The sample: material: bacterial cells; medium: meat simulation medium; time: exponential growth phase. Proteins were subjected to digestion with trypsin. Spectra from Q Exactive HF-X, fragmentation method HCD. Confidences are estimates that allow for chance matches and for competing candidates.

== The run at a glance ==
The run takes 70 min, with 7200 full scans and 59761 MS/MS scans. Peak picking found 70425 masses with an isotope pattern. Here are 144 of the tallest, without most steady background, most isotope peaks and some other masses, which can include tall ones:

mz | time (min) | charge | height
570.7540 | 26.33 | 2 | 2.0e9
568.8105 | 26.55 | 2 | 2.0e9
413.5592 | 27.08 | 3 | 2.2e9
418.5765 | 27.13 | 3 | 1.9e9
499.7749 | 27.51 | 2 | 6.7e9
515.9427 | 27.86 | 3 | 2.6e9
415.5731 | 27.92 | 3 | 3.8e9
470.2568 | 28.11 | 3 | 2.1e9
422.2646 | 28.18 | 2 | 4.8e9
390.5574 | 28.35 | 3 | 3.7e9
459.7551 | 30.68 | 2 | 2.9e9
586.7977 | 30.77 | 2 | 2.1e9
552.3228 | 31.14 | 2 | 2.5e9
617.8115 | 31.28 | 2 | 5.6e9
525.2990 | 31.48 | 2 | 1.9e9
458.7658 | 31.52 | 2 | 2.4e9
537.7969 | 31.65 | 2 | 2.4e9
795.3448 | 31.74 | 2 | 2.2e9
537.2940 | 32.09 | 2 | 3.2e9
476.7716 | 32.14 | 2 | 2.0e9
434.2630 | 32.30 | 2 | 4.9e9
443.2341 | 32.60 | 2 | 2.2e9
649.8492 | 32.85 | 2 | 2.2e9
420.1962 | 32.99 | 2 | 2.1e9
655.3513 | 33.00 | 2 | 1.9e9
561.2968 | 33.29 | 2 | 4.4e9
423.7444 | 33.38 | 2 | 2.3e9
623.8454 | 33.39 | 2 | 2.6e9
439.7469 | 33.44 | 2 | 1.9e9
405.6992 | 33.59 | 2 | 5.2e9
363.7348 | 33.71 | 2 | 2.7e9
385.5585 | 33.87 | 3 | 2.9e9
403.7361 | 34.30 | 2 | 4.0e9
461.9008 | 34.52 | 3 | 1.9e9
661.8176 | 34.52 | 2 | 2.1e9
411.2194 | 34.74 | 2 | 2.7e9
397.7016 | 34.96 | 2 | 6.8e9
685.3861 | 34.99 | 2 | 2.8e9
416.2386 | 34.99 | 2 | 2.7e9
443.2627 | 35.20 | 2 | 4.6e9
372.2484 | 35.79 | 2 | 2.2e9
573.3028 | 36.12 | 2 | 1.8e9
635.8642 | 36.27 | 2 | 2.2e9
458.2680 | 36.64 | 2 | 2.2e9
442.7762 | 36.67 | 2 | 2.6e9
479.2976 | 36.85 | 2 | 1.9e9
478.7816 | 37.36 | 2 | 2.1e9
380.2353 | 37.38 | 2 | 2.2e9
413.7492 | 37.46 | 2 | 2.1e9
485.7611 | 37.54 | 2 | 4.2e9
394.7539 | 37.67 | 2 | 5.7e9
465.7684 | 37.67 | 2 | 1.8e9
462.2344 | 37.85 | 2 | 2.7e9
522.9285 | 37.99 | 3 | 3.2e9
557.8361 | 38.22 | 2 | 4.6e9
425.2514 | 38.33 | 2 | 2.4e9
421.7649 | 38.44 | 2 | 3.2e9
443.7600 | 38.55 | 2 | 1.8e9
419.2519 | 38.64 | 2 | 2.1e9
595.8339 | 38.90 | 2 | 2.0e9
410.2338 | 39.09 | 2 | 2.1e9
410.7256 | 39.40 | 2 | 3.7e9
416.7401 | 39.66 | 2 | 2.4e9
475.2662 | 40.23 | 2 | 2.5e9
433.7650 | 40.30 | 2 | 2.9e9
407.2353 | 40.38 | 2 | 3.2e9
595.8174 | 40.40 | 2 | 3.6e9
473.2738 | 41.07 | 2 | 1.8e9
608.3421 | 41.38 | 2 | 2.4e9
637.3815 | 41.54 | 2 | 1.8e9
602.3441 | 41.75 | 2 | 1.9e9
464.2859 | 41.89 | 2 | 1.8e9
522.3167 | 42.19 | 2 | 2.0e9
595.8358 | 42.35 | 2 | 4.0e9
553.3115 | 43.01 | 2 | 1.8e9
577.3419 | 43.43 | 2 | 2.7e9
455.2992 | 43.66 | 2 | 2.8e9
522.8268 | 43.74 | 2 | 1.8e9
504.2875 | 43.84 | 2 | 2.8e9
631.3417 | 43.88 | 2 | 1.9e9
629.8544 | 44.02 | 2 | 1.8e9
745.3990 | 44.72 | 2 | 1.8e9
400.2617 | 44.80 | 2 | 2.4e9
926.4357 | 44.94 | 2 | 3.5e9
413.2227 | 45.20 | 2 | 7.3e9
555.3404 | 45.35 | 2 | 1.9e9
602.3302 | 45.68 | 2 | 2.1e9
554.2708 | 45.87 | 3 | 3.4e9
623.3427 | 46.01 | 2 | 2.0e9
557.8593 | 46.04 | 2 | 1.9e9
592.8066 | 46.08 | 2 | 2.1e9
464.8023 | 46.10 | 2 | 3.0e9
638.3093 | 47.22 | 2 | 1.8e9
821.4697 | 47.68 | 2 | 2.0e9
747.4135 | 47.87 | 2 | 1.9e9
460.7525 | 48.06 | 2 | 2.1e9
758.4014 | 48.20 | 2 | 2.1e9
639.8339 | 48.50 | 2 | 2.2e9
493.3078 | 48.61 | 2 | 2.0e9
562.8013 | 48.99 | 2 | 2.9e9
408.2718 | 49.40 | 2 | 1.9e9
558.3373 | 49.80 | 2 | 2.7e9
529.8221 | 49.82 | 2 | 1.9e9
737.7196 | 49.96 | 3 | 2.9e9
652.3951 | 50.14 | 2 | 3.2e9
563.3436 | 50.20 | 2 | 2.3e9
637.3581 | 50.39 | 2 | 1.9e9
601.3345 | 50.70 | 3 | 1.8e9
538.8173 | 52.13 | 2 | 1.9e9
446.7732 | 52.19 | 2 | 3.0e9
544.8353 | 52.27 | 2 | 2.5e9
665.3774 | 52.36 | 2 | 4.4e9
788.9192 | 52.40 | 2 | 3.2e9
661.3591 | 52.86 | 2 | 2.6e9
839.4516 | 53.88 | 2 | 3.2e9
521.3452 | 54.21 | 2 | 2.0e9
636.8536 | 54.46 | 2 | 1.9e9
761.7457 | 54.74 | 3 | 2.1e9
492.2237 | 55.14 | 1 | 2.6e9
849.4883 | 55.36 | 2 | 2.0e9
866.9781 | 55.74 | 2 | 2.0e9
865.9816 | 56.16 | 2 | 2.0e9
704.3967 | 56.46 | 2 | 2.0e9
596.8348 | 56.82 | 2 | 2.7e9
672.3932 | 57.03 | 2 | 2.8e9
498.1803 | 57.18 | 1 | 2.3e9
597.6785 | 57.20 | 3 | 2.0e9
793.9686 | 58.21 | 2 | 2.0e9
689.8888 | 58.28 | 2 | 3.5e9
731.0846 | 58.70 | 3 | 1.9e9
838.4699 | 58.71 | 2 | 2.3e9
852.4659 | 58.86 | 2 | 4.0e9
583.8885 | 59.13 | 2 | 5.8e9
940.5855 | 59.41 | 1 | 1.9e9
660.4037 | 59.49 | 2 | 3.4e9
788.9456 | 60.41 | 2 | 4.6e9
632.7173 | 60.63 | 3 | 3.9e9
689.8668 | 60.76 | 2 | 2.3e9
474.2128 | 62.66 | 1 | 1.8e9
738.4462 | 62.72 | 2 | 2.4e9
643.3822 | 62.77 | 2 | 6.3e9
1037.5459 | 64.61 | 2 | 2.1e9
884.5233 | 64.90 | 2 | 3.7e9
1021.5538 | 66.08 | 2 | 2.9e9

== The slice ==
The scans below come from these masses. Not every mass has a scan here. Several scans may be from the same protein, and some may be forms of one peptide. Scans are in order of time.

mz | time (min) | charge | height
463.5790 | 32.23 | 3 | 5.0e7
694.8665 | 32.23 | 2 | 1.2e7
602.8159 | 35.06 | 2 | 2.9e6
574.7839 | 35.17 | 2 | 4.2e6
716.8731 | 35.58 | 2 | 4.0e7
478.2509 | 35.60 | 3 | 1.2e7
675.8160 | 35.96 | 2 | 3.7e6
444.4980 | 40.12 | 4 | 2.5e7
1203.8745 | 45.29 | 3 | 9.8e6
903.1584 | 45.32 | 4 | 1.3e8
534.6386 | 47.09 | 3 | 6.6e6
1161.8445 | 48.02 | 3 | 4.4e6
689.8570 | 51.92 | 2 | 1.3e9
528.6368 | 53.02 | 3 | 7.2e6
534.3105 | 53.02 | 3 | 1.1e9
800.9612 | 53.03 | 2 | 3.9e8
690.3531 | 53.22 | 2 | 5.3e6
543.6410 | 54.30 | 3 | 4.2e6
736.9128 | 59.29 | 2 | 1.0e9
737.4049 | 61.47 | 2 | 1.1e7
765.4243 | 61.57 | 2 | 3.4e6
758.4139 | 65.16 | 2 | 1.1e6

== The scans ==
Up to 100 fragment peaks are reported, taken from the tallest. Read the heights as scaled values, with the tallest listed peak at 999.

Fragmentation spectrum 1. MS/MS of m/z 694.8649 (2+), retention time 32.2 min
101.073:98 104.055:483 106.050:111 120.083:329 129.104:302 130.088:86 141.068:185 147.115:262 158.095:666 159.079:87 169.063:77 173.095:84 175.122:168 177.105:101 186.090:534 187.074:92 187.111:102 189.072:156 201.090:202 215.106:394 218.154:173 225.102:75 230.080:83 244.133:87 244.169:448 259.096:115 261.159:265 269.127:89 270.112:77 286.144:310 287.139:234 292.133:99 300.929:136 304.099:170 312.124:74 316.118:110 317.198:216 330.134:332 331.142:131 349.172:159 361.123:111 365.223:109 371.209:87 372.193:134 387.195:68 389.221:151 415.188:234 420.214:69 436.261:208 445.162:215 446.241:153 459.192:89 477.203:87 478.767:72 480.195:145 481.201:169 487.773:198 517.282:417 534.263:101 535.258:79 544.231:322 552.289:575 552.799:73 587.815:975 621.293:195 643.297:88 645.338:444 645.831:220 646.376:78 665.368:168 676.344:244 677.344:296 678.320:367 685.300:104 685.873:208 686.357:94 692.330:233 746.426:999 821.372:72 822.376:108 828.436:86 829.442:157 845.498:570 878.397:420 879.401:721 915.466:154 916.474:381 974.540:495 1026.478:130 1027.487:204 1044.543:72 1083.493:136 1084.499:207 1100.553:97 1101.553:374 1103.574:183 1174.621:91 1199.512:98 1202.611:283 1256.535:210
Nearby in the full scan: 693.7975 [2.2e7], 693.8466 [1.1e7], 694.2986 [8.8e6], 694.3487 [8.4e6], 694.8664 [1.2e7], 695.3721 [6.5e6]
Labelled peaks:
158.095  y1-NH3
175.122  y1
187.111  a2
215.106  b2
286.144  b3
312.124  internal AEE-H2O
316.118  internal DAE
317.198  y3
330.134  internal AEE
387.195  a4
415.188  b4
445.162  internal DAEE
446.241  y4
478.767  y9-H2O++
487.773  y9++
517.282  y5
544.231  b5
552.289  y10++
587.815  y11++
643.297  b6
686.357  p-NH3++
746.426  y7
845.498  y8
974.540  y9
1103.574  y10
1174.621  y11
Possible peptides:
1) VDAEEVTKAEAAR (99%)
Protein: Chaperone protein DnaK (dnaK, A0A1D2KP24)
Probable second peptide in the scan: MGDGFGEASNASDK (2+), giving y1 147.115, b2 189.072, b3 304.099, b4 361.123, y4 420.214, y5 534.263, y6 621.293, y7 692.330, y8 821.372, y9 878.397

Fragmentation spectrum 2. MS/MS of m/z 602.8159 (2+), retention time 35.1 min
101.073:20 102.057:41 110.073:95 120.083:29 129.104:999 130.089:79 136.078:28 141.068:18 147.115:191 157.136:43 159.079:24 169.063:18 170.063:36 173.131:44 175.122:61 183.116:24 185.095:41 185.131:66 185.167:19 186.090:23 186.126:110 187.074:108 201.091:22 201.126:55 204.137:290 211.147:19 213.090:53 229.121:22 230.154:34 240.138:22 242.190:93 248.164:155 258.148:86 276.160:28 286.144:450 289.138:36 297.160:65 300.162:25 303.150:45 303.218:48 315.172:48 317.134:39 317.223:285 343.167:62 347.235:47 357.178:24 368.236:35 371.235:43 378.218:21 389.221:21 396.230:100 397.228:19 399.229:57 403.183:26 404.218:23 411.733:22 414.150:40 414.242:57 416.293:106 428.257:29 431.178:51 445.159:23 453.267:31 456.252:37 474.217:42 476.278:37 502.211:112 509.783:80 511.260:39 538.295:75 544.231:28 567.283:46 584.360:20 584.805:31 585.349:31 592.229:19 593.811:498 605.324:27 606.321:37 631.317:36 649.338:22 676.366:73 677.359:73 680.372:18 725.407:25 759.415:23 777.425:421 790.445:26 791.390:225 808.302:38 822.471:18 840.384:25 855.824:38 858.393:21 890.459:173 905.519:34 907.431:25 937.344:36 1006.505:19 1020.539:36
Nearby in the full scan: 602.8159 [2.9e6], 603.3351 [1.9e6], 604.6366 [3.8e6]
Labelled peaks:
102.057  a1
129.104  y1-H2O
130.089  y1-NH3
147.115  y1
159.079  a2
169.063  b2-H2O
187.074  b2
230.154  y2-H2O
248.164  y2
286.144  internal VDA
297.160  b3-H2O
315.172  b3
347.235  y3
396.230  b4-H2O
414.242  b4
476.278  y4
509.783  y9++
511.260  b5-H2O
538.295  y10++
593.811  p-H2O++
605.324  y5
676.366  y6
791.390  y7
840.384  b8-H2O
858.393  b8
890.459  y8
Possible peptides:
1) EGKVDAEEVTK (99%)
Protein: Chaperone protein DnaK (dnaK, A0A1D2KP24)

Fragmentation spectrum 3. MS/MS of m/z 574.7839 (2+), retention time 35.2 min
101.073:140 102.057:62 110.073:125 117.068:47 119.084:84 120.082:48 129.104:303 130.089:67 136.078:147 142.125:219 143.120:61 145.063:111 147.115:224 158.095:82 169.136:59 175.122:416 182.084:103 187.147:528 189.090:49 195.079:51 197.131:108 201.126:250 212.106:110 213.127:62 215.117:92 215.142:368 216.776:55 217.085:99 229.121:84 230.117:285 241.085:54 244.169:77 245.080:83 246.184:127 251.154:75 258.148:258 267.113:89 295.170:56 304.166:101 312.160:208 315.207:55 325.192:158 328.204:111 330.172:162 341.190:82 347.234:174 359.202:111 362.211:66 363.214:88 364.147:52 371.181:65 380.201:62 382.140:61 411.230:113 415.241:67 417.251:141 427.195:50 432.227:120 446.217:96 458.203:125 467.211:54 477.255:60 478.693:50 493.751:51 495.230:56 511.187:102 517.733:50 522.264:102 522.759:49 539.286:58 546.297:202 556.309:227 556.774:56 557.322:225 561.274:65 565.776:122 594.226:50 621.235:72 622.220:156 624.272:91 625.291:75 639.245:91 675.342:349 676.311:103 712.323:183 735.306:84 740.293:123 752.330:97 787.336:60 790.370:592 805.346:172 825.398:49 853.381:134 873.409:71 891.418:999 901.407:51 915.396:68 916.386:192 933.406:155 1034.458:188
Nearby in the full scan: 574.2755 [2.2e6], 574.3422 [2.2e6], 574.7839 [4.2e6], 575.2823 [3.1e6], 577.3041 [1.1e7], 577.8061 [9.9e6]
Labelled peaks:
102.057  immonium E
117.068  a2
145.063  b2
158.095  y1-NH3
175.122  y1
258.148  b3
304.166  y2
312.160  internal LTD-H2O
330.172  internal LTD
341.190  b4-H2O
359.202  b4
417.251  y3
446.217  y7++
493.751  y8-H2O++
522.264  y9-H2O++
522.759  y9-NH3++
546.297  y4
565.776  p-H2O++
675.342  y5
790.370  y6
873.409  y7-H2O
891.418  y7
Possible peptides:
1) SGLTDEEIER (99%)
Protein: Chaperone protein DnaK (dnaK, A0A1D2KP24)

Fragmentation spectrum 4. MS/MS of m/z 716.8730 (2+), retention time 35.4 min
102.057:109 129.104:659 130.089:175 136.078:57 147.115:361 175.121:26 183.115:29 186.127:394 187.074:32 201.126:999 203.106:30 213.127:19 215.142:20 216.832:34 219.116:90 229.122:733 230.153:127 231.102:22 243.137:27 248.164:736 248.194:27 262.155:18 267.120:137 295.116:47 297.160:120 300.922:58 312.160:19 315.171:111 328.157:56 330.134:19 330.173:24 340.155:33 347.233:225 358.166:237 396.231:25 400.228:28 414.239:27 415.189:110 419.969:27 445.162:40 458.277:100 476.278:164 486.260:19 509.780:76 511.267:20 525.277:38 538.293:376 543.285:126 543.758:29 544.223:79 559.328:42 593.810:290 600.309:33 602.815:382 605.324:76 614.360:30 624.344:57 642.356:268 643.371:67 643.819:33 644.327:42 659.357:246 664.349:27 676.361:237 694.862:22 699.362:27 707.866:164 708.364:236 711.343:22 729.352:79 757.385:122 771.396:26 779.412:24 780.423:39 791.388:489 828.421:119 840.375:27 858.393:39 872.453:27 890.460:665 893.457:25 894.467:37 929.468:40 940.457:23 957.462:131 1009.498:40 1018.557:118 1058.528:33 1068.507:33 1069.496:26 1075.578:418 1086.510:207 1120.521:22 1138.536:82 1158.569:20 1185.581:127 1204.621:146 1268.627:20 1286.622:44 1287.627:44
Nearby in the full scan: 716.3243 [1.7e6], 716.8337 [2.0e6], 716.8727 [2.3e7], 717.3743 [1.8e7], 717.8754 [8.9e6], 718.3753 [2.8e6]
Compared with scan 2, this peptide measures about 228.11 Da heavier. Shared peaks include that scan's y3, y4, y5, y6, y7, y8, y9++ and y10++. Shifted by that mass: scan 2's b2 to 415.189 (b4 here), b3 to 543.285 (b5 here), b4 to 642.356 (b6 here), b8 to 1086.510 (b10 here).
Labelled peaks:
102.057  immonium E
129.104  y1-H2O
130.089  y1-NH3
147.115  y1
186.127  internal GK
187.074  internal EG
201.126  a2
215.142  internal LE-CO
229.122  b2
230.153  y2-H2O
243.137  internal LE
248.164  y2
297.160  internal EGK-H2O
315.171  internal EGK
330.134  internal AEE
330.173  a3
340.155  b3-H2O
347.233  y3
358.166  b3
414.239  internal EGKV
415.189  b4
445.162  internal DAEE
476.278  y4
509.780  y9++
525.277  b5-H2O
538.293  y10++
543.285  b5
543.758  b10++
593.810  y11-H2O++
602.815  y11++
605.324  y5
614.360  a6
624.344  b6-H2O
642.356  b6
643.819  b12++
644.327  b12++ 13C
659.357  y12++
676.361  y6
707.866  p-H2O++
708.364  p-NH3++
757.385  b7
791.388  y7
828.421  b8
872.453  y8-H2O
890.460  y8
929.468  a9
957.462  b9
1018.557  y9
1068.507  b10-H2O
1075.578  y10
1086.510  b10
1185.581  b11
1204.621  y11
1268.627  b12-H2O
1286.622  b12
1287.627  b12 13C
Possible peptides:
1) DLEGKVDAEEVTK (99%)
Protein: Chaperone protein DnaK (dnaK, A0A1D2KP24)

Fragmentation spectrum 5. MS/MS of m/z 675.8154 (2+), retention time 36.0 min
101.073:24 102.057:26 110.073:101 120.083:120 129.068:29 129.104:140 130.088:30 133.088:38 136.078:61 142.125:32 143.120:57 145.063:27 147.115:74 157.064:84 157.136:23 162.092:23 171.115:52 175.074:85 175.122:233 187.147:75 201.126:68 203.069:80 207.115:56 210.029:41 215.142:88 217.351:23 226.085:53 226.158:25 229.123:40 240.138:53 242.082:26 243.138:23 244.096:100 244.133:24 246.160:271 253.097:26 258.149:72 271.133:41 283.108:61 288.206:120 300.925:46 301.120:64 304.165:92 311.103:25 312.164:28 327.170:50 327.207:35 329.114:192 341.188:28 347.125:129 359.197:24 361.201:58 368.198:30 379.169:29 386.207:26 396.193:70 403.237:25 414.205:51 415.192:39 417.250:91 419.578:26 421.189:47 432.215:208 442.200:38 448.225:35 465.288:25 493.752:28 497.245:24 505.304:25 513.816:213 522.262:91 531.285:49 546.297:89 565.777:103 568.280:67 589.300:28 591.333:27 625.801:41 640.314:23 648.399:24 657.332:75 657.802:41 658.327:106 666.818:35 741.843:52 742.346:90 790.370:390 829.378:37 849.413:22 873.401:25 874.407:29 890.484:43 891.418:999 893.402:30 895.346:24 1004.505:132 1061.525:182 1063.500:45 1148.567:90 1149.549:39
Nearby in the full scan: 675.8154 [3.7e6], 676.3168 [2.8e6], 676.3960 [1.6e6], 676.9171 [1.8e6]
Labelled peaks:
102.057  immonium E
143.120  internal GL-CO
145.063  internal SG
171.115  internal GL
175.074  a2
175.122  y1
187.147  internal LT-CO
203.069  b2
215.142  internal LT
240.138  internal SGL-H2O
243.138  internal EI
258.149  internal SGL
304.165  y2
329.114  b4-H2O
347.125  b4
359.197  internal SGLT
417.250  y3
442.200  b5-H2O
493.752  y8-H2O++
522.262  y9-H2O++
546.297  y4
565.777  y10-H2O++
657.332  y5-H2O
790.370  y6
873.401  y7-H2O
891.418  y7
1004.505  y8
1061.525  y9
1148.567  y10
Possible peptides:
1) (+27.99)-SSSGLTDEEIER (30%)
2) S(+27.99)SSGLTDEEIER (25%)
3) SS(+27.99)SGLTDEEIER (25%)
4) SSS(+27.99)GLTDEEIER (5%)
Protein: Chaperone protein DnaK (dnaK, A0A1D2KP24)

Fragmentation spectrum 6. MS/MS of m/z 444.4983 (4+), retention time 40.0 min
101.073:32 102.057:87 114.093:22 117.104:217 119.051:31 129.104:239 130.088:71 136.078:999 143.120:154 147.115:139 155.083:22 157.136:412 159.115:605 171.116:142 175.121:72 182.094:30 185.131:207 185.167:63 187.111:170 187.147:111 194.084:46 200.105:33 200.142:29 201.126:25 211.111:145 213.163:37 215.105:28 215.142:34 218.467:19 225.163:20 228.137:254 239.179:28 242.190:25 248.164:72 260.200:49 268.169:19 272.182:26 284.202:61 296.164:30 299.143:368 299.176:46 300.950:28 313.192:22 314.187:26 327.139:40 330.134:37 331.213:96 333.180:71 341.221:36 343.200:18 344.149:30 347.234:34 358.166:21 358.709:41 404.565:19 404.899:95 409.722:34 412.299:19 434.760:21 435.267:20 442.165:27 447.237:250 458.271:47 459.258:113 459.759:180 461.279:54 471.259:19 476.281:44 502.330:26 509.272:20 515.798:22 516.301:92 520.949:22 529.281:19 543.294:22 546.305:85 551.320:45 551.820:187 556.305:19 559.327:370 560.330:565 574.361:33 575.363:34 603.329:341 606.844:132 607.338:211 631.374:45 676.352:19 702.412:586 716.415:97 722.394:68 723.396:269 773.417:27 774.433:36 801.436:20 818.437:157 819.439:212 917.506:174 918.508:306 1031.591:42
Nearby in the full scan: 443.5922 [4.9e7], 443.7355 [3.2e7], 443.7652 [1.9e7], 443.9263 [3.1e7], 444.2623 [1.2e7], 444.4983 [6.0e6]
Against scan 4, this peptide measures about 342.23 Da heavier. The peaks in common include scan 4's y1, y2, y3 and y4.
Labelled peaks:
102.057  immonium E
129.104  y1-H2O
130.088  y1-NH3
147.115  y1
187.147  a2
215.142  b2
248.164  y2
347.234  y3
458.271  b4
476.281  y4
520.949  y14+++
Possible peptides:
1) TLKDLEGKVDAEEVTK (90%)
Protein: Chaperone protein DnaK (dnaK, A0A1D2KP24)
Probable second peptide in the scan: VQAIVDELKGEK (3+), giving b2 228.137, b3 299.176, y3 333.180, y4 461.279, y5 574.361, y7 818.437, y8 917.506

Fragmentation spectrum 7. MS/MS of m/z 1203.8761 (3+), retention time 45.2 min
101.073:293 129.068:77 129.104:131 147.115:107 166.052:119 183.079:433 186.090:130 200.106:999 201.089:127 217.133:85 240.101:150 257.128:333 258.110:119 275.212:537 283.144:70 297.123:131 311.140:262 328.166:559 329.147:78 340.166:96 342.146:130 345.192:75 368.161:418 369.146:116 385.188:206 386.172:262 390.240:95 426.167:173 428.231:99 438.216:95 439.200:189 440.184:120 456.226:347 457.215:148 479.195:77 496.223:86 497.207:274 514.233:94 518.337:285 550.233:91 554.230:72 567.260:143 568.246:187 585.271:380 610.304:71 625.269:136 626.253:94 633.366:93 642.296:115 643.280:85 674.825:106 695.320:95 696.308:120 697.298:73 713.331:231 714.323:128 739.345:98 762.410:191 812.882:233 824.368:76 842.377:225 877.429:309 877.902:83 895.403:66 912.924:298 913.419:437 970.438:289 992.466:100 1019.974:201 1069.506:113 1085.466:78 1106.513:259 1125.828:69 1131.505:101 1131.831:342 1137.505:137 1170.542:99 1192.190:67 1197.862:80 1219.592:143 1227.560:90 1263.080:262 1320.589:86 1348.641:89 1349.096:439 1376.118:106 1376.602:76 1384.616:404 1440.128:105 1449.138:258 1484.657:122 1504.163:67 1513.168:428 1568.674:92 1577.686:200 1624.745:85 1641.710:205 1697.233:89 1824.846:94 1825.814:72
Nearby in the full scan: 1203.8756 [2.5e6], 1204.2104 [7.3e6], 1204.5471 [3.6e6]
Labelled peaks:
101.073  immonium Q
129.068  internal GA
129.104  y1-H2O
147.115  y1
183.079  b2-NH3
186.090  internal QG
200.106  b2
201.089  internal AE
240.101  internal GAE-H2O
257.128  internal QQ
258.110  internal GAE
275.212  y2
311.140  b3-NH3
328.166  b3
368.161  b4-NH3
385.188  b4
386.172  internal QGAE
390.240  y3
428.231  a5
438.216  b5-H2O
439.200  b5-NH3
456.226  b5
518.337  y4
567.260  b6-H2O
568.246  b6-NH3
585.271  b6
610.304  y10++
625.269  b7-NH3
633.366  y5
642.296  b7
674.825  y11++
695.320  b8-H2O
696.308  b8-NH3
713.331  b8
739.345  y12++
762.410  y6
812.882  y13++
824.368  b9-H2O
842.377  b9
895.403  b10-H2O
912.924  y15++
913.419  b10
970.438  b11
992.466  y8
1019.974  y17++
1069.506  y18++
1085.466  b12
1106.513  y9
1137.505  y32+++
1170.542  y20++
1197.862  p-H2O+++
1219.592  y10
1227.560  y21++
1263.080  y22++
1320.589  y23++
1348.641  y11
1349.096  y24++
1376.118  y25-NH3++
1384.616  y25++
1440.128  y26-H2O++
1449.138  y26++
1484.657  y27++
1504.163  y28-H2O++
1513.168  y28++
1577.686  y29++
1624.745  y13
1697.233  y32-NH3++
1824.846  y15
Possible peptides:
1) AQQGAEGAEAGDANSDVVDAEFEEINDDEDKDKK (99%)
Protein: Chaperone protein DnaK (dnaK, A0A1D2KP24)

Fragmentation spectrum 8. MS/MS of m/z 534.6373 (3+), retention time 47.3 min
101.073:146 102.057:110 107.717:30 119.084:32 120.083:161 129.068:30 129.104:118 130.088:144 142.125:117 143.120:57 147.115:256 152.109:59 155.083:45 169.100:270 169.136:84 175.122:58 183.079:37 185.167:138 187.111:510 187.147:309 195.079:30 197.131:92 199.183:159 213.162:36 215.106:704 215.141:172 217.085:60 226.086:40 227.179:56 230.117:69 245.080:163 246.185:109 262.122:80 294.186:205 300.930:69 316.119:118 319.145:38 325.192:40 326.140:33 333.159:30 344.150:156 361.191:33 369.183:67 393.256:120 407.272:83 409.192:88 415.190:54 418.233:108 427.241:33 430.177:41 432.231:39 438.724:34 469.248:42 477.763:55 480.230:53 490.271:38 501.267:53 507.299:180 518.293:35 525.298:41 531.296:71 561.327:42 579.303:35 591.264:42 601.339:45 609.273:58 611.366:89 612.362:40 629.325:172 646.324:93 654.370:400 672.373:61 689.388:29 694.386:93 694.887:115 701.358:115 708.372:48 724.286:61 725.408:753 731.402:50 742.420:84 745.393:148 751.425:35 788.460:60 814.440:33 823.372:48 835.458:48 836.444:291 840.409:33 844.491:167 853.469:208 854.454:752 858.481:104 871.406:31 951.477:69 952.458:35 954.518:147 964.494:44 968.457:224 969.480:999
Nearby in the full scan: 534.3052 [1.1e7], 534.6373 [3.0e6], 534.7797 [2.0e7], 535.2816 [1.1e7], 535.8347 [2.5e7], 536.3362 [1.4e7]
Labelled peaks:
101.073  immonium Q
102.057  immonium E
129.104  y1-H2O
130.088  y1-NH3
147.115  y1
215.141  y4-NH3++
246.185  y2
561.327  y5
672.373  y6-NH3
689.388  y6
701.358  b6
788.460  y7
814.440  b7
Possible peptides:
1) KDTLNEIVQN(+0.98)LSVK (50%)
Protein: Chaperone protein DnaK (dnaK, A0A1D2KP24), if the peptide is right

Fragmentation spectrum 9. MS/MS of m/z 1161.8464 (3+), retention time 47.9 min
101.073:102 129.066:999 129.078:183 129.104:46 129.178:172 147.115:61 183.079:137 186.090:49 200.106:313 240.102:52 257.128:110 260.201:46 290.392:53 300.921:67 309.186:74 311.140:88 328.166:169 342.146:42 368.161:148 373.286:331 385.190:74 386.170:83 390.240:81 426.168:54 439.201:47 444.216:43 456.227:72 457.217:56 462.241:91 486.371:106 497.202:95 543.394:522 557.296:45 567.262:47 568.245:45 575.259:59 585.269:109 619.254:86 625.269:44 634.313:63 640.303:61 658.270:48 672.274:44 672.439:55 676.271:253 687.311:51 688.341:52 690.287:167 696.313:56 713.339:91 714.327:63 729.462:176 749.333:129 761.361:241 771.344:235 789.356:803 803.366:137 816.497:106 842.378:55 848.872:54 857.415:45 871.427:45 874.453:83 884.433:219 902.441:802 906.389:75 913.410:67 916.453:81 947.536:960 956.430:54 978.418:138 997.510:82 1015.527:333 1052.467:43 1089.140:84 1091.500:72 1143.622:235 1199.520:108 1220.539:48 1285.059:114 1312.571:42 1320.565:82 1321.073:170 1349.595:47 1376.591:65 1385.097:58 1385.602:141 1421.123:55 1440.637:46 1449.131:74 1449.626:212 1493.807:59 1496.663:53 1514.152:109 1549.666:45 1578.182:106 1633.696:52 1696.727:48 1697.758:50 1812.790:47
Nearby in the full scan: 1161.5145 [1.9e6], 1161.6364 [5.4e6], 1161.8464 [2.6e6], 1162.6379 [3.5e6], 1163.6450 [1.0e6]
Labelled peaks:
101.073  immonium Q
129.104  y1-H2O
147.115  y1
183.079  b2-NH3
200.106  b2
257.128  internal QGA
311.140  b3-NH3
328.166  b3
368.161  b4-NH3
385.190  b4
386.170  internal QGAE
390.240  y3
439.201  b5-NH3
456.227  b5
567.262  b6-H2O
568.245  b6-NH3
585.269  b6
625.269  b7-NH3
634.313  y5
696.313  b8-NH3
713.339  b8
749.333  y6
842.378  b9
848.872  y14++
906.389  y15++
913.410  b10
978.418  y8
1091.500  y9
1199.520  y21++
1220.539  y10
1312.571  y24-NH3++
1321.073  y24++
1349.595  y11
1376.591  y25-H2O++
1385.602  y25++
1421.123  y26++
1440.637  y27-H2O++
1449.626  y27++
1496.663  y12
1514.152  y28++
1549.666  y29++
1578.182  y30++
1633.696  y31-NH3++
1696.727  y14
Possible peptides:
1) AQQGAEGAEAGDAN(+0.98)SDVVDAEFEEINDDEDKDK at M+1 (70%)
2) AQQGAEGAEAGDANSDVVDAEFEEINDDEDKDK at M+2 (20%)
Protein: Chaperone protein DnaK (dnaK, A0A1D2KP24)

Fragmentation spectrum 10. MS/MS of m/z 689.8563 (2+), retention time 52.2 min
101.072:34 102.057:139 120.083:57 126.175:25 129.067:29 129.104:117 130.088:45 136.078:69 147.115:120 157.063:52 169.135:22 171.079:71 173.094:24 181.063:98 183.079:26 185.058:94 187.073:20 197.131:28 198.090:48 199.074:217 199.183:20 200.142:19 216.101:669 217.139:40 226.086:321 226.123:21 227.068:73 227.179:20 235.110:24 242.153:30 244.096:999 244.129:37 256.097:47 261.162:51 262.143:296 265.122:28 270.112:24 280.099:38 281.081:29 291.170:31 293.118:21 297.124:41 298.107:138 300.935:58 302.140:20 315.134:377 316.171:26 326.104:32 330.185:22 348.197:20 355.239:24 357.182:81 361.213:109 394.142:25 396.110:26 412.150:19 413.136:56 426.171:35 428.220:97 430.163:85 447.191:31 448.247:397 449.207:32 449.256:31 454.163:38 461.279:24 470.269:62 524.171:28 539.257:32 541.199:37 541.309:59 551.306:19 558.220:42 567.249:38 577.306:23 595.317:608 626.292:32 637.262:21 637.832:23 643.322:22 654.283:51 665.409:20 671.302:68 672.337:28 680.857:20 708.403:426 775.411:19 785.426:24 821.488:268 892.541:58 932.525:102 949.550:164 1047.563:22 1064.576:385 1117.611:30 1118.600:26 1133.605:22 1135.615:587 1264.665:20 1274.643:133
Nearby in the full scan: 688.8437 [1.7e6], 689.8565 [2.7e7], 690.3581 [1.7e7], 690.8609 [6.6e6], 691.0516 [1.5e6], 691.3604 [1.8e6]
Labelled peaks:
101.072  immonium Q
102.057  immonium E
120.083  immonium F
129.104  y1-H2O
130.088  y1-NH3
147.115  y1
187.073  internal AD
199.183  internal LI-CO
216.101  a2
226.086  b2-H2O
227.068  b2-NH3
227.179  internal LI
235.110  internal FS
242.153  internal QL
244.096  b2
244.129  y2-H2O
261.162  internal IF
262.143  y2
297.124  b3-H2O
298.107  b3-NH3
302.140  internal SVD
315.134  b3
330.185  internal IFS-H2O
348.197  internal IFS
355.239  internal QLI
357.182  internal DQL
361.213  y3
412.150  b4-H2O
413.136  b4-NH3
428.220  internal ADQL
430.163  b4
448.247  y4
449.207  internal FSVD
461.279  internal LIFS
470.269  internal DQLI
541.199  b5-NH3
558.220  b5
577.306  y5-H2O
595.317  y5
654.283  b6-NH3
671.302  b6
680.857  p-H2O++
708.403  y6
821.488  y7
932.525  y8-NH3
949.550  y8
1064.576  y9
1117.611  y10-H2O
1135.615  y10
1264.665  y11
Possible peptides:
1) NEADQLIFSVDK (99%)
Protein: Chaperone protein DnaK (dnaK, A0A1D2KP24)

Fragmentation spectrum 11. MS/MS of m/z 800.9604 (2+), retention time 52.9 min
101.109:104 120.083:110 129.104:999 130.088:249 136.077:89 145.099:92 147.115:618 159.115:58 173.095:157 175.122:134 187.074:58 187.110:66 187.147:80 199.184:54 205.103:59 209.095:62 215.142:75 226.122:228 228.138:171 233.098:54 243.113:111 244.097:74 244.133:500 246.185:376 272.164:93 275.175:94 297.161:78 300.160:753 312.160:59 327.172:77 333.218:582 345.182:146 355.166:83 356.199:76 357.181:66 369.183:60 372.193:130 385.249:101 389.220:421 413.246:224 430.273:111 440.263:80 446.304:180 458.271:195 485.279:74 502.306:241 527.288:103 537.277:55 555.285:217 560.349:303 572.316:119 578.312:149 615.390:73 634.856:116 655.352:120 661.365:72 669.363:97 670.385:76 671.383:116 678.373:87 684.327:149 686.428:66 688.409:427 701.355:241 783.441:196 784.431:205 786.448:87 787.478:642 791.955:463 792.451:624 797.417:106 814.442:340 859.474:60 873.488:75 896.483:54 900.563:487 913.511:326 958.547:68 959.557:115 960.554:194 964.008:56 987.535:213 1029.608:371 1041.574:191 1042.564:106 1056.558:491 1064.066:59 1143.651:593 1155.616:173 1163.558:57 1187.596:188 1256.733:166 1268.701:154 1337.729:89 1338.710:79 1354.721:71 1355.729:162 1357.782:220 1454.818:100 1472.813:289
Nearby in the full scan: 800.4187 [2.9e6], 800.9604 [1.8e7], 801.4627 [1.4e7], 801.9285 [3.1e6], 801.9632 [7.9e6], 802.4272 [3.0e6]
Labelled peaks:
101.109  a1
129.104  y1-H2O
130.088  y1-NH3
147.115  y1
159.115  internal SV-CO
187.110  internal SV
187.147  internal TL-CO
215.142  internal TL
226.122  b2-H2O
228.138  internal LN
243.113  internal QN
244.097  internal NE
244.133  b2
246.185  y2
327.172  b3-H2O
333.218  y3
345.182  b3
356.199  internal QNL
357.181  internal LNE
430.273  a4
446.304  y4
458.271  b4
555.285  b5-NH3
560.349  y5
572.316  b5
578.312  b10++
634.856  b11++
669.363  b12-H2O++
671.383  y6-NH3
678.373  b12++
684.327  b6-NH3
688.409  y6
701.355  b6
786.448  a7
787.478  y7
791.955  p-H2O++
792.451  p-NH3++
797.417  b7-NH3
814.442  b7
896.483  b8-NH3
900.563  y8
913.511  b8
1029.608  y9
1041.574  b9
1143.651  y10
1155.616  b10
1256.733  y11
1268.701  b11
1337.729  b12-H2O
1338.710  b12-NH3
1355.729  b12
1357.782  y12
1454.818  b13
1472.813  y13
Possible peptides:
1) KDTLNEIVQNLSVK (99%)
Protein: Chaperone protein DnaK (dnaK, A0A1D2KP24)

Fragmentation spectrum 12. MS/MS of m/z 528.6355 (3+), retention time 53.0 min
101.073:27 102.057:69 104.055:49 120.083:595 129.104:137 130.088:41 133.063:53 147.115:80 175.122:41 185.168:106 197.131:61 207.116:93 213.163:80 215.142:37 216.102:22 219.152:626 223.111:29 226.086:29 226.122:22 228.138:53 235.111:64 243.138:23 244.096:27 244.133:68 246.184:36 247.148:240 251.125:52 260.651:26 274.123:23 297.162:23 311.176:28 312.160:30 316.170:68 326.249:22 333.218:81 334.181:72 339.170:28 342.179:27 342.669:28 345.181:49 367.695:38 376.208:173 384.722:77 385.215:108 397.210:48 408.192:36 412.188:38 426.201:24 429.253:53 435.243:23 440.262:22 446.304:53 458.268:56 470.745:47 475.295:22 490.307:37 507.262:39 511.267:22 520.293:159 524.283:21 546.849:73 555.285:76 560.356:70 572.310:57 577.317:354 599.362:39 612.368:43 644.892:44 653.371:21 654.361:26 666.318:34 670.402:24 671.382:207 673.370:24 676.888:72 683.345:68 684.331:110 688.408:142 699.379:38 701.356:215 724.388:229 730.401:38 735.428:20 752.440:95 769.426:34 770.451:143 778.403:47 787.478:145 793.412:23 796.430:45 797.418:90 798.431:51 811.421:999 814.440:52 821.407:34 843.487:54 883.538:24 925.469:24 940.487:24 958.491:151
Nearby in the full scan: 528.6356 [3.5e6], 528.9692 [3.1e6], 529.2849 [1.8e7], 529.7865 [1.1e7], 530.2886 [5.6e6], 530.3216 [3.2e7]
Against scan 11, the neutral mass is about 17.02 Da lighter. Recurring here: that scan's b4, b5, b6, b7, y1, y2, y3 and y4. Moved by the same mass: scan 11's y6 to 671.382, y7 to 770.451, y8 to 883.538.
Labelled peaks:
102.057  immonium E
129.104  y1-H2O
130.088  y1-NH3
147.115  y1
215.142  y4-NH3++
226.122  b2-H2O
244.133  b2
246.184  y2
333.218  y3
339.170  internal Q(-17.03)NL
342.179  b6-H2O++
342.669  b6-NH3++
345.181  b3
446.304  y4
458.268  b4
555.285  b5-NH3
572.310  b5
653.371  y6-H2O
654.361  y6-NH3
671.382  y6
683.345  b6-H2O
684.331  b6-NH3
701.356  b6
752.440  y7-H2O
770.451  y7
796.430  b7-H2O
797.418  b7-NH3
814.440  b7
883.538  y8
Possible peptides:
1) KDTLNEIVQ(-17.03)NLSVK (55%)
2) KDTLNEIVQN(-17.03)LSVK (10%)
Protein: Chaperone protein DnaK (dnaK, A0A1D2KP24), if the peptide is right

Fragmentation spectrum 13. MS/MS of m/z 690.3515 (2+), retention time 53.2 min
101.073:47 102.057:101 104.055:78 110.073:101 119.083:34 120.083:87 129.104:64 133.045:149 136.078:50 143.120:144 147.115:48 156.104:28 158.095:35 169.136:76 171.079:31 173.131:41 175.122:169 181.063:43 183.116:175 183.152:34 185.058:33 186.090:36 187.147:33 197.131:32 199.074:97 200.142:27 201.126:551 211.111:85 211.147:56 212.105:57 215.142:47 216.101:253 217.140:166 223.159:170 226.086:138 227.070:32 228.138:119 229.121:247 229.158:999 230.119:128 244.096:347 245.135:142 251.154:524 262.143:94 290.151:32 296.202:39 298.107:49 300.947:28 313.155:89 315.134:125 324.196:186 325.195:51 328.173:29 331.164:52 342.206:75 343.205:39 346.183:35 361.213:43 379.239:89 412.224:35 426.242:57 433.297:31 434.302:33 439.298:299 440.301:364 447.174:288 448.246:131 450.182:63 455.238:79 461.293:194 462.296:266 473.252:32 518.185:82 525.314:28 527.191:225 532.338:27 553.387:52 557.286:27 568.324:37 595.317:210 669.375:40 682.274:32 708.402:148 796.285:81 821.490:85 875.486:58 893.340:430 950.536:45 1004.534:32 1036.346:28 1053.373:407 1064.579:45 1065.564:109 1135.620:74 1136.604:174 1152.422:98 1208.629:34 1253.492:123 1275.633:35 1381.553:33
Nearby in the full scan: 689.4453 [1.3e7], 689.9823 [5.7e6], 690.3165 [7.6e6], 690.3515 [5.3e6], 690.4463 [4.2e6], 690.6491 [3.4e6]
Compared with scan 10, the neutral mass is about 0.99 Da heavier. The peaks in common include scan 10's b3, y1, y2, y3, y4, y5, y6 and y7. Moved by the same mass: that scan's y8 to 950.536, y9 to 1065.564, y10 to 1136.604.
Labelled peaks:
102.057  immonium E
120.083  immonium F
129.104  y1-H2O
147.115  y1
216.101  a2
226.086  b2-H2O
227.070  b2-NH3
244.096  b2
262.143  y2
298.107  b3-NH3
315.134  b3
343.205  y3-H2O
361.213  y3
448.246  y4
595.317  y5
708.402  y6
821.490  y7
950.536  y8
1065.564  y9
1136.604  y10
Possible peptides:
1) NEADQ(+0.98)LIFSVDK (98%)
Protein: Chaperone protein DnaK (dnaK, A0A1D2KP24)

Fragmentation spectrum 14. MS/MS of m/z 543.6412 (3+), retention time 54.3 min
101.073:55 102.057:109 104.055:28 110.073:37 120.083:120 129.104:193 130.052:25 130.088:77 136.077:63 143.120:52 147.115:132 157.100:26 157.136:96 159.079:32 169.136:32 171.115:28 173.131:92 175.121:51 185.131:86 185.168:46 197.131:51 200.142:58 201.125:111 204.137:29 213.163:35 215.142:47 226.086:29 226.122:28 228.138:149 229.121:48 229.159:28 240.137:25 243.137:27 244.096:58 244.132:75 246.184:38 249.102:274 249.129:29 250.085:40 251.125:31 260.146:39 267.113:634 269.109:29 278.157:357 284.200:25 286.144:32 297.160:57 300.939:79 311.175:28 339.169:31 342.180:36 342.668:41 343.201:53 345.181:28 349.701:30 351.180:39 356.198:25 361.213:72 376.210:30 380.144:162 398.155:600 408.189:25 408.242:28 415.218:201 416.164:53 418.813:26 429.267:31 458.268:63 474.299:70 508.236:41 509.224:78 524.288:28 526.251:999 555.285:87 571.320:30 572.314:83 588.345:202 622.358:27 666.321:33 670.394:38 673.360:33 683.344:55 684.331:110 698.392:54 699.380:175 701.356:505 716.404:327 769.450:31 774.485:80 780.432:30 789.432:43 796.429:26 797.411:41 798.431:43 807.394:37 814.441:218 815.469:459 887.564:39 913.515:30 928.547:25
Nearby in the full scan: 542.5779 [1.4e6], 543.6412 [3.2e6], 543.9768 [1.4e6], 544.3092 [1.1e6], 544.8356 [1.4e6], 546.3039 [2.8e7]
Relative to scan 11, this peptide measures about 28.00 Da heavier. The peaks in common include that scan's b3, b4, b5, b6, b7, b8, y1 and y2. Moved by the same mass: that scan's y3 to 361.213, y4 to 474.299, y5 to 588.345, y6 to 716.404, y7 to 815.469.
Labelled peaks:
101.073  immonium Q
102.057  immonium E
129.104  y1-H2O
130.088  y1-NH3
147.115  y1
226.122  b2-H2O
229.159  y2-NH3
244.132  b2
246.184  y2
342.180  b6-H2O++
342.668  b6-NH3++
343.201  y3-H2O
345.181  b3
349.701  y6-H2O++
351.180  b6++
356.198  internal QNL
361.213  y3
408.242  y7++
458.268  b4
474.299  y4
555.285  b5-NH3
571.320  y5-NH3
572.314  b5
588.345  y5
673.360  a6
683.344  b6-H2O
684.331  b6-NH3
698.392  y6-H2O
699.380  y6-NH3
701.356  b6
716.404  y6
796.429  b7-H2O
797.411  b7-NH3
814.441  b7
815.469  y7
913.515  b8
928.547  y8
Possible peptides:
1) KDTLNEIVQNLS(+27.99)VK (90%)
Protein: Chaperone protein DnaK (dnaK, A0A1D2KP24)

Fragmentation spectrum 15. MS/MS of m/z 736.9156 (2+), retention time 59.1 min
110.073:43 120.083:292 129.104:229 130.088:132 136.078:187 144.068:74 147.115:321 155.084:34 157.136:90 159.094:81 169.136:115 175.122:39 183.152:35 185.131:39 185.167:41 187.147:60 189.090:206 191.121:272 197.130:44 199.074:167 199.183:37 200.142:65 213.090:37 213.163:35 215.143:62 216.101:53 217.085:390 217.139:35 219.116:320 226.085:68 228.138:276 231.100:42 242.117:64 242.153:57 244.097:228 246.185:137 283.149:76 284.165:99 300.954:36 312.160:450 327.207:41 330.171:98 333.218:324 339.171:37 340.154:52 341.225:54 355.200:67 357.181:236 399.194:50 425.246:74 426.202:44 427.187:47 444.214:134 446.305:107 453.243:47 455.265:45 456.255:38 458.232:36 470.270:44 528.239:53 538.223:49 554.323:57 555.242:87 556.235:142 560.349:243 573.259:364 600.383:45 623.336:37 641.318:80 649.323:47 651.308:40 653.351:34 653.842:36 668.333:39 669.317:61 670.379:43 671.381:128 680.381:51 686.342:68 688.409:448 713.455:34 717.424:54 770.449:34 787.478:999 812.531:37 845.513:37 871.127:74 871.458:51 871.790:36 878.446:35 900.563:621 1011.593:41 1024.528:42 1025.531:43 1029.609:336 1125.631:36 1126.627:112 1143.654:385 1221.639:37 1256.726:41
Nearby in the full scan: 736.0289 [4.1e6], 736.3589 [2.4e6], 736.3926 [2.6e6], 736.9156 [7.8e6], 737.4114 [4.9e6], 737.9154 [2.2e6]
Against scan 11, the neutral mass is about 128.09 Da lighter. The peaks in common include scan 11's y3, y4, y5, y6, y7, y8, y9 and y10. Moved by the same mass: scan 11's b6 to 573.259 (b5 here), b7 to 686.342 (b6 here).
Labelled peaks:
129.104  y1-H2O
130.088  y1-NH3
147.115  y1
185.167  internal IV-CO
187.147  internal TL-CO
189.090  a2
197.130  internal TL-H2O
199.074  b2-H2O
200.142  internal LN-CO
213.163  internal IV
215.143  internal TL
216.101  internal NE-CO
217.085  b2
226.085  internal NE-H2O
228.138  internal LN
244.097  internal NE
246.185  y2
312.160  b3-H2O
330.171  b3
333.218  y3
339.171  internal LNE-H2O
341.225  internal IVQ
357.181  internal LNE
426.202  b4-H2O
427.187  b4-NH3
444.214  b4
446.305  y4
455.265  internal IVQN
456.255  internal NEIV
458.232  internal TLNE
470.270  internal LNEI
556.235  b5-NH3
560.349  y5
573.259  b5
668.333  b6-H2O
669.317  b6-NH3
671.381  y6-NH3
686.342  b6
688.409  y6
770.449  y7-NH3
787.478  y7
900.563  y8
1011.593  y9-H2O
1029.609  y9
1126.627  y10-NH3
1143.654  y10
Possible peptides:
1) DTLNEIVQNLSVK (99%)
Protein: Chaperone protein DnaK (dnaK, A0A1D2KP24)

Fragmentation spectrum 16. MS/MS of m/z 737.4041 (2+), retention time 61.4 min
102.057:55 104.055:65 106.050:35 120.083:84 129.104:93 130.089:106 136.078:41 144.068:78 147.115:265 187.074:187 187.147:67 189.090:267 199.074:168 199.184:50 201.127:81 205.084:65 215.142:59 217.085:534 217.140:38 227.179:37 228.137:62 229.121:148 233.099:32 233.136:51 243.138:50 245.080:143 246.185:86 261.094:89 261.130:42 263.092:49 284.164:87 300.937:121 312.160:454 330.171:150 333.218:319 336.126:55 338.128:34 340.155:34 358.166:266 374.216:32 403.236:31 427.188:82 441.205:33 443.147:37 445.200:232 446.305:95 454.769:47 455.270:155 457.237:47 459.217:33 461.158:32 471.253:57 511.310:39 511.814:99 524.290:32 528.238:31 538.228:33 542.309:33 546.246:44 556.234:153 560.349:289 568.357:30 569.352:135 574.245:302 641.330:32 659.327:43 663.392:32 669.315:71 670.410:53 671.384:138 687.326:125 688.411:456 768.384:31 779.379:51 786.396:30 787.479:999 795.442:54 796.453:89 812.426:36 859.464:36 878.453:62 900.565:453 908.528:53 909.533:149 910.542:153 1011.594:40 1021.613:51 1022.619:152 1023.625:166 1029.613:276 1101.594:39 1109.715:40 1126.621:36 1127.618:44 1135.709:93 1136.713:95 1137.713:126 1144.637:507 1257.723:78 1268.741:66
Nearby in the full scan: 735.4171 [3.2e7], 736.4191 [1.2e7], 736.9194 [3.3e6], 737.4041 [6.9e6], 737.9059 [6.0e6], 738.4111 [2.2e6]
Compared with scan 15, the neutral mass is about 0.98 Da heavier. Recurring here: that scan's y2, y3, y4, y5, y6, y7, y8 and y9. Moved by the same mass: that scan's b4 to 445.200, b5 to 574.245, b6 to 687.326, y10 to 1144.637.
Labelled peaks:
102.057  immonium E
129.104  y1-H2O
130.089  y1-NH3
147.115  y1
187.147  internal TL-CO
189.090  a2
199.074  b2-H2O
201.127  internal LS
215.142  internal TL
217.085  b2
228.137  internal VQ
229.121  internal LN(+0.98)
243.138  internal EI
245.080  internal N(+0.98)E
246.185  y2
312.160  b3-H2O
330.171  b3
333.218  y3
340.155  internal LN(+0.98)E-H2O
358.166  internal LN(+0.98)E
427.188  b4-H2O
445.200  b4
446.305  y4
455.270  internal IVQN
457.237  internal N(+0.98)EIV
459.217  internal TLN(+0.98)E
471.253  internal LN(+0.98)EI
546.246  a5
556.234  b5-H2O
560.349  y5
574.245  b5
669.315  b6-H2O
671.384  y6-NH3
687.326  b6
688.411  y6
768.384  b7-H2O
786.396  b7
787.479  y7
900.565  y8
1011.594  y9-H2O
1029.613  y9
1126.621  y10-H2O
1127.618  y10-NH3
1144.637  y10
1257.723  y11
Possible peptides:
1) DTLN(+0.98)EIVQNLSVK (99%)
Protein: Chaperone protein DnaK (dnaK, A0A1D2KP24)

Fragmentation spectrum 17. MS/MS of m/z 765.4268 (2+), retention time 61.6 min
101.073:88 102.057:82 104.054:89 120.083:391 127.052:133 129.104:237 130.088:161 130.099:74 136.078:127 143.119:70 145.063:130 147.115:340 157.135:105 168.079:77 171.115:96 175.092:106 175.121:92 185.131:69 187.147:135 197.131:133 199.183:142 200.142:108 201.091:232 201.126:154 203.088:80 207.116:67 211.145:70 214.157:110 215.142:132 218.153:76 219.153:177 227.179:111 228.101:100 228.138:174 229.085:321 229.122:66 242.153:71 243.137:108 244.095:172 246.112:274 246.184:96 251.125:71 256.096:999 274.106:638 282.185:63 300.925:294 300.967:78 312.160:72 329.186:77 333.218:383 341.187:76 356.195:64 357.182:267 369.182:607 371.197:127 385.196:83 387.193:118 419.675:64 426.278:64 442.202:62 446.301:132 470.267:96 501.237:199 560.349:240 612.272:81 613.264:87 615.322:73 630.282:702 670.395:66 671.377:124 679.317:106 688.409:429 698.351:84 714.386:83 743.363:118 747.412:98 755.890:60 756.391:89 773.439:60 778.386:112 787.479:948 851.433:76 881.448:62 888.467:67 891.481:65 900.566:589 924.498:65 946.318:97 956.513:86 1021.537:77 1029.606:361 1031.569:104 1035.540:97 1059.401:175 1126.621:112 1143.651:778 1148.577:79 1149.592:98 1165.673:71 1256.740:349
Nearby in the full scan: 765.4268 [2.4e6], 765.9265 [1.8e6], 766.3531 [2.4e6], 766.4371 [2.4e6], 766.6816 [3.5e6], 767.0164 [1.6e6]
Relative to scan 15, this peptide measures about 57.02 Da heavier. The peaks in common include that scan's y3, y4, y5, y6, y7, y8, y9 and y10. Shifted by that mass: that scan's b2 to 274.106, b3 to 387.193, b4 to 501.237, b5 to 630.282, b6 to 743.363.
Labelled peaks:
101.073  immonium Q
102.057  immonium E
129.104  y1-H2O
130.088  y1-NH3
145.063  a1
147.115  y1
187.147  internal TL-CO
197.131  internal TL-H2O
200.142  internal LN-CO
201.126  internal LS
215.142  internal TL
228.138  internal LN
243.137  internal EI
244.095  internal NE
246.112  a2
246.184  y2
256.096  b2-H2O
274.106  b2
329.186  internal TLN
333.218  y3
356.195  internal QNL
357.182  internal LNE
369.182  b3-H2O
387.193  b3
446.301  y4
470.267  internal LNEI
501.237  b4
560.349  y5
612.272  b5-H2O
630.282  b5
670.395  y6-H2O
671.377  y6-NH3
688.409  y6
743.363  b6
787.479  y7
900.566  y8
1029.606  y9
1126.621  y10-NH3
1143.651  y10
1256.740  y11
Possible peptides:
1) (+57.02)-DTLNEIVQNLSVK (70%)
Protein: Chaperone protein DnaK (dnaK, A0A1D2KP24), if the peptide is right

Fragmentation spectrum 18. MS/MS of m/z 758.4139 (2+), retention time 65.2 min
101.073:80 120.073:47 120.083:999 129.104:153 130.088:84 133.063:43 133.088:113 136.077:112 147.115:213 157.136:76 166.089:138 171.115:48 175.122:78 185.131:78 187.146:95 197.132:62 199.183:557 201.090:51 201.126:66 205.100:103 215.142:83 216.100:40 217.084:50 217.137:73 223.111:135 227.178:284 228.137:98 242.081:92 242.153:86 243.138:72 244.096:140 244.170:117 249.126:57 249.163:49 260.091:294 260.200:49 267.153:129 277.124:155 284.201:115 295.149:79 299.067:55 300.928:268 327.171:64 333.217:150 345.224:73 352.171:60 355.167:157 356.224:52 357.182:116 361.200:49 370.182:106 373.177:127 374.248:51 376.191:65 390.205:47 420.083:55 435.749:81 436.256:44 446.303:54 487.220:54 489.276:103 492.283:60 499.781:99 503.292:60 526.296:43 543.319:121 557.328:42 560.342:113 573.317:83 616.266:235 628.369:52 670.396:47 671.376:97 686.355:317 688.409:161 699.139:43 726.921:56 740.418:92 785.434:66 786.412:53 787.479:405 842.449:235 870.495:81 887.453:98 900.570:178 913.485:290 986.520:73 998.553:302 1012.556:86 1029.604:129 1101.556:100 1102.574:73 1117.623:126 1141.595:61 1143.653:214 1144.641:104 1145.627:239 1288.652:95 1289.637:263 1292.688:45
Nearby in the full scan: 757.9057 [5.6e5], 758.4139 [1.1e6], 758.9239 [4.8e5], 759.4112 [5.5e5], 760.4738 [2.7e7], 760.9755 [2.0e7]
Relative to scan 15, this peptide measures about 43.00 Da heavier. The peaks in common include that scan's y3, y4, y5, y6, y7, y8, y9 and y10. Moved by the same mass: scan 15's b3 to 373.177, b4 to 487.220, b5 to 616.266.
Labelled peaks:
101.073  immonium Q
129.104  y1-H2O
130.088  y1-NH3
147.115  y1
242.081  b2-H2O
260.091  b2
333.217  y3
355.167  b3-H2O
357.182  internal LNE
373.177  b3
446.303  y4
487.220  b4
543.319  y5-NH3
560.342  y5
616.266  b5
670.396  y6-H2O
671.376  y6-NH3
688.409  y6
787.479  y7
900.570  y8
1029.604  y9
1143.653  y10
Possible peptides:
1) (+43.01)-DTLNEIVQNLSVK (85%)
Protein: Chaperone protein DnaK (dnaK, A0A1D2KP24)

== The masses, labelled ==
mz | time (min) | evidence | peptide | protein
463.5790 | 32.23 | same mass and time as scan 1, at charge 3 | VDAEEVTKAEAAR | dnaK
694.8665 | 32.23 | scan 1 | VDAEEVTKAEAAR | dnaK
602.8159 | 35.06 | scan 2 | EGKVDAEEVTK | dnaK
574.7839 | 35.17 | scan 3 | SGLTDEEIER | dnaK
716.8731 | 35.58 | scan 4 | DLEGKVDAEEVTK | dnaK
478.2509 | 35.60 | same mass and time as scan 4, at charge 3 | DLEGKVDAEEVTK | dnaK
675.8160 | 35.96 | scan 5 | (+27.99)-SSSGLTDEEIER (site uncertain) | dnaK
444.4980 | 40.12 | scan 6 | TLKDLEGKVDAEEVTK | dnaK
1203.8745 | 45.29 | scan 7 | AQQGAEGAEAGDANSDVVDAEFEEINDDEDKDKK | dnaK
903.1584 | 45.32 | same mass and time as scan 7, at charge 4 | AQQGAEGAEAGDANSDVVDAEFEEINDDEDKDKK | dnaK
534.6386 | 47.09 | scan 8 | KDTLNEIVQN(+0.98)LSVK (only a guess) | dnaK, if the peptide is right
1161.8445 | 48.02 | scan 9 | AQQGAEGAEAGDAN(+0.98)SDVVDAEFEEINDDEDKDK at M+1 (uncertain) | dnaK
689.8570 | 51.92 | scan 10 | NEADQLIFSVDK | dnaK
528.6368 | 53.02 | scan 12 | KDTLNEIVQ(-17.03)NLSVK (uncertain) | dnaK, if the peptide is right
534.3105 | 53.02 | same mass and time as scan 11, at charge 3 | KDTLNEIVQNLSVK | dnaK
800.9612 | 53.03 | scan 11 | KDTLNEIVQNLSVK | dnaK
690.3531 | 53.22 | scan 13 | NEADQ(+0.98)LIFSVDK | dnaK
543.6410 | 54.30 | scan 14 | KDTLNEIVQNLS(+27.99)VK | dnaK
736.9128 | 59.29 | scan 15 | DTLNEIVQNLSVK | dnaK
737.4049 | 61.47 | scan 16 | DTLN(+0.98)EIVQNLSVK | dnaK
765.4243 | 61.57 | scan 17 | (+57.02)-DTLNEIVQNLSVK (uncertain) | dnaK, if the peptide is right
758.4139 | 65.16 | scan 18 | (+43.01)-DTLNEIVQNLSVK | dnaK

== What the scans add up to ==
- Scans 1, 2, 3, 4, 5, 6, 7, 9, 10, 11, 13, 14, 15, 16 and 18: 11 peptides of Chaperone protein DnaK (dnaK, A0A1D2KP24). These scans cover residues 473-484, 507-539, 558-571 and 579-612 of its 612 residues. Scans 8, 12 and 17 may belong here too.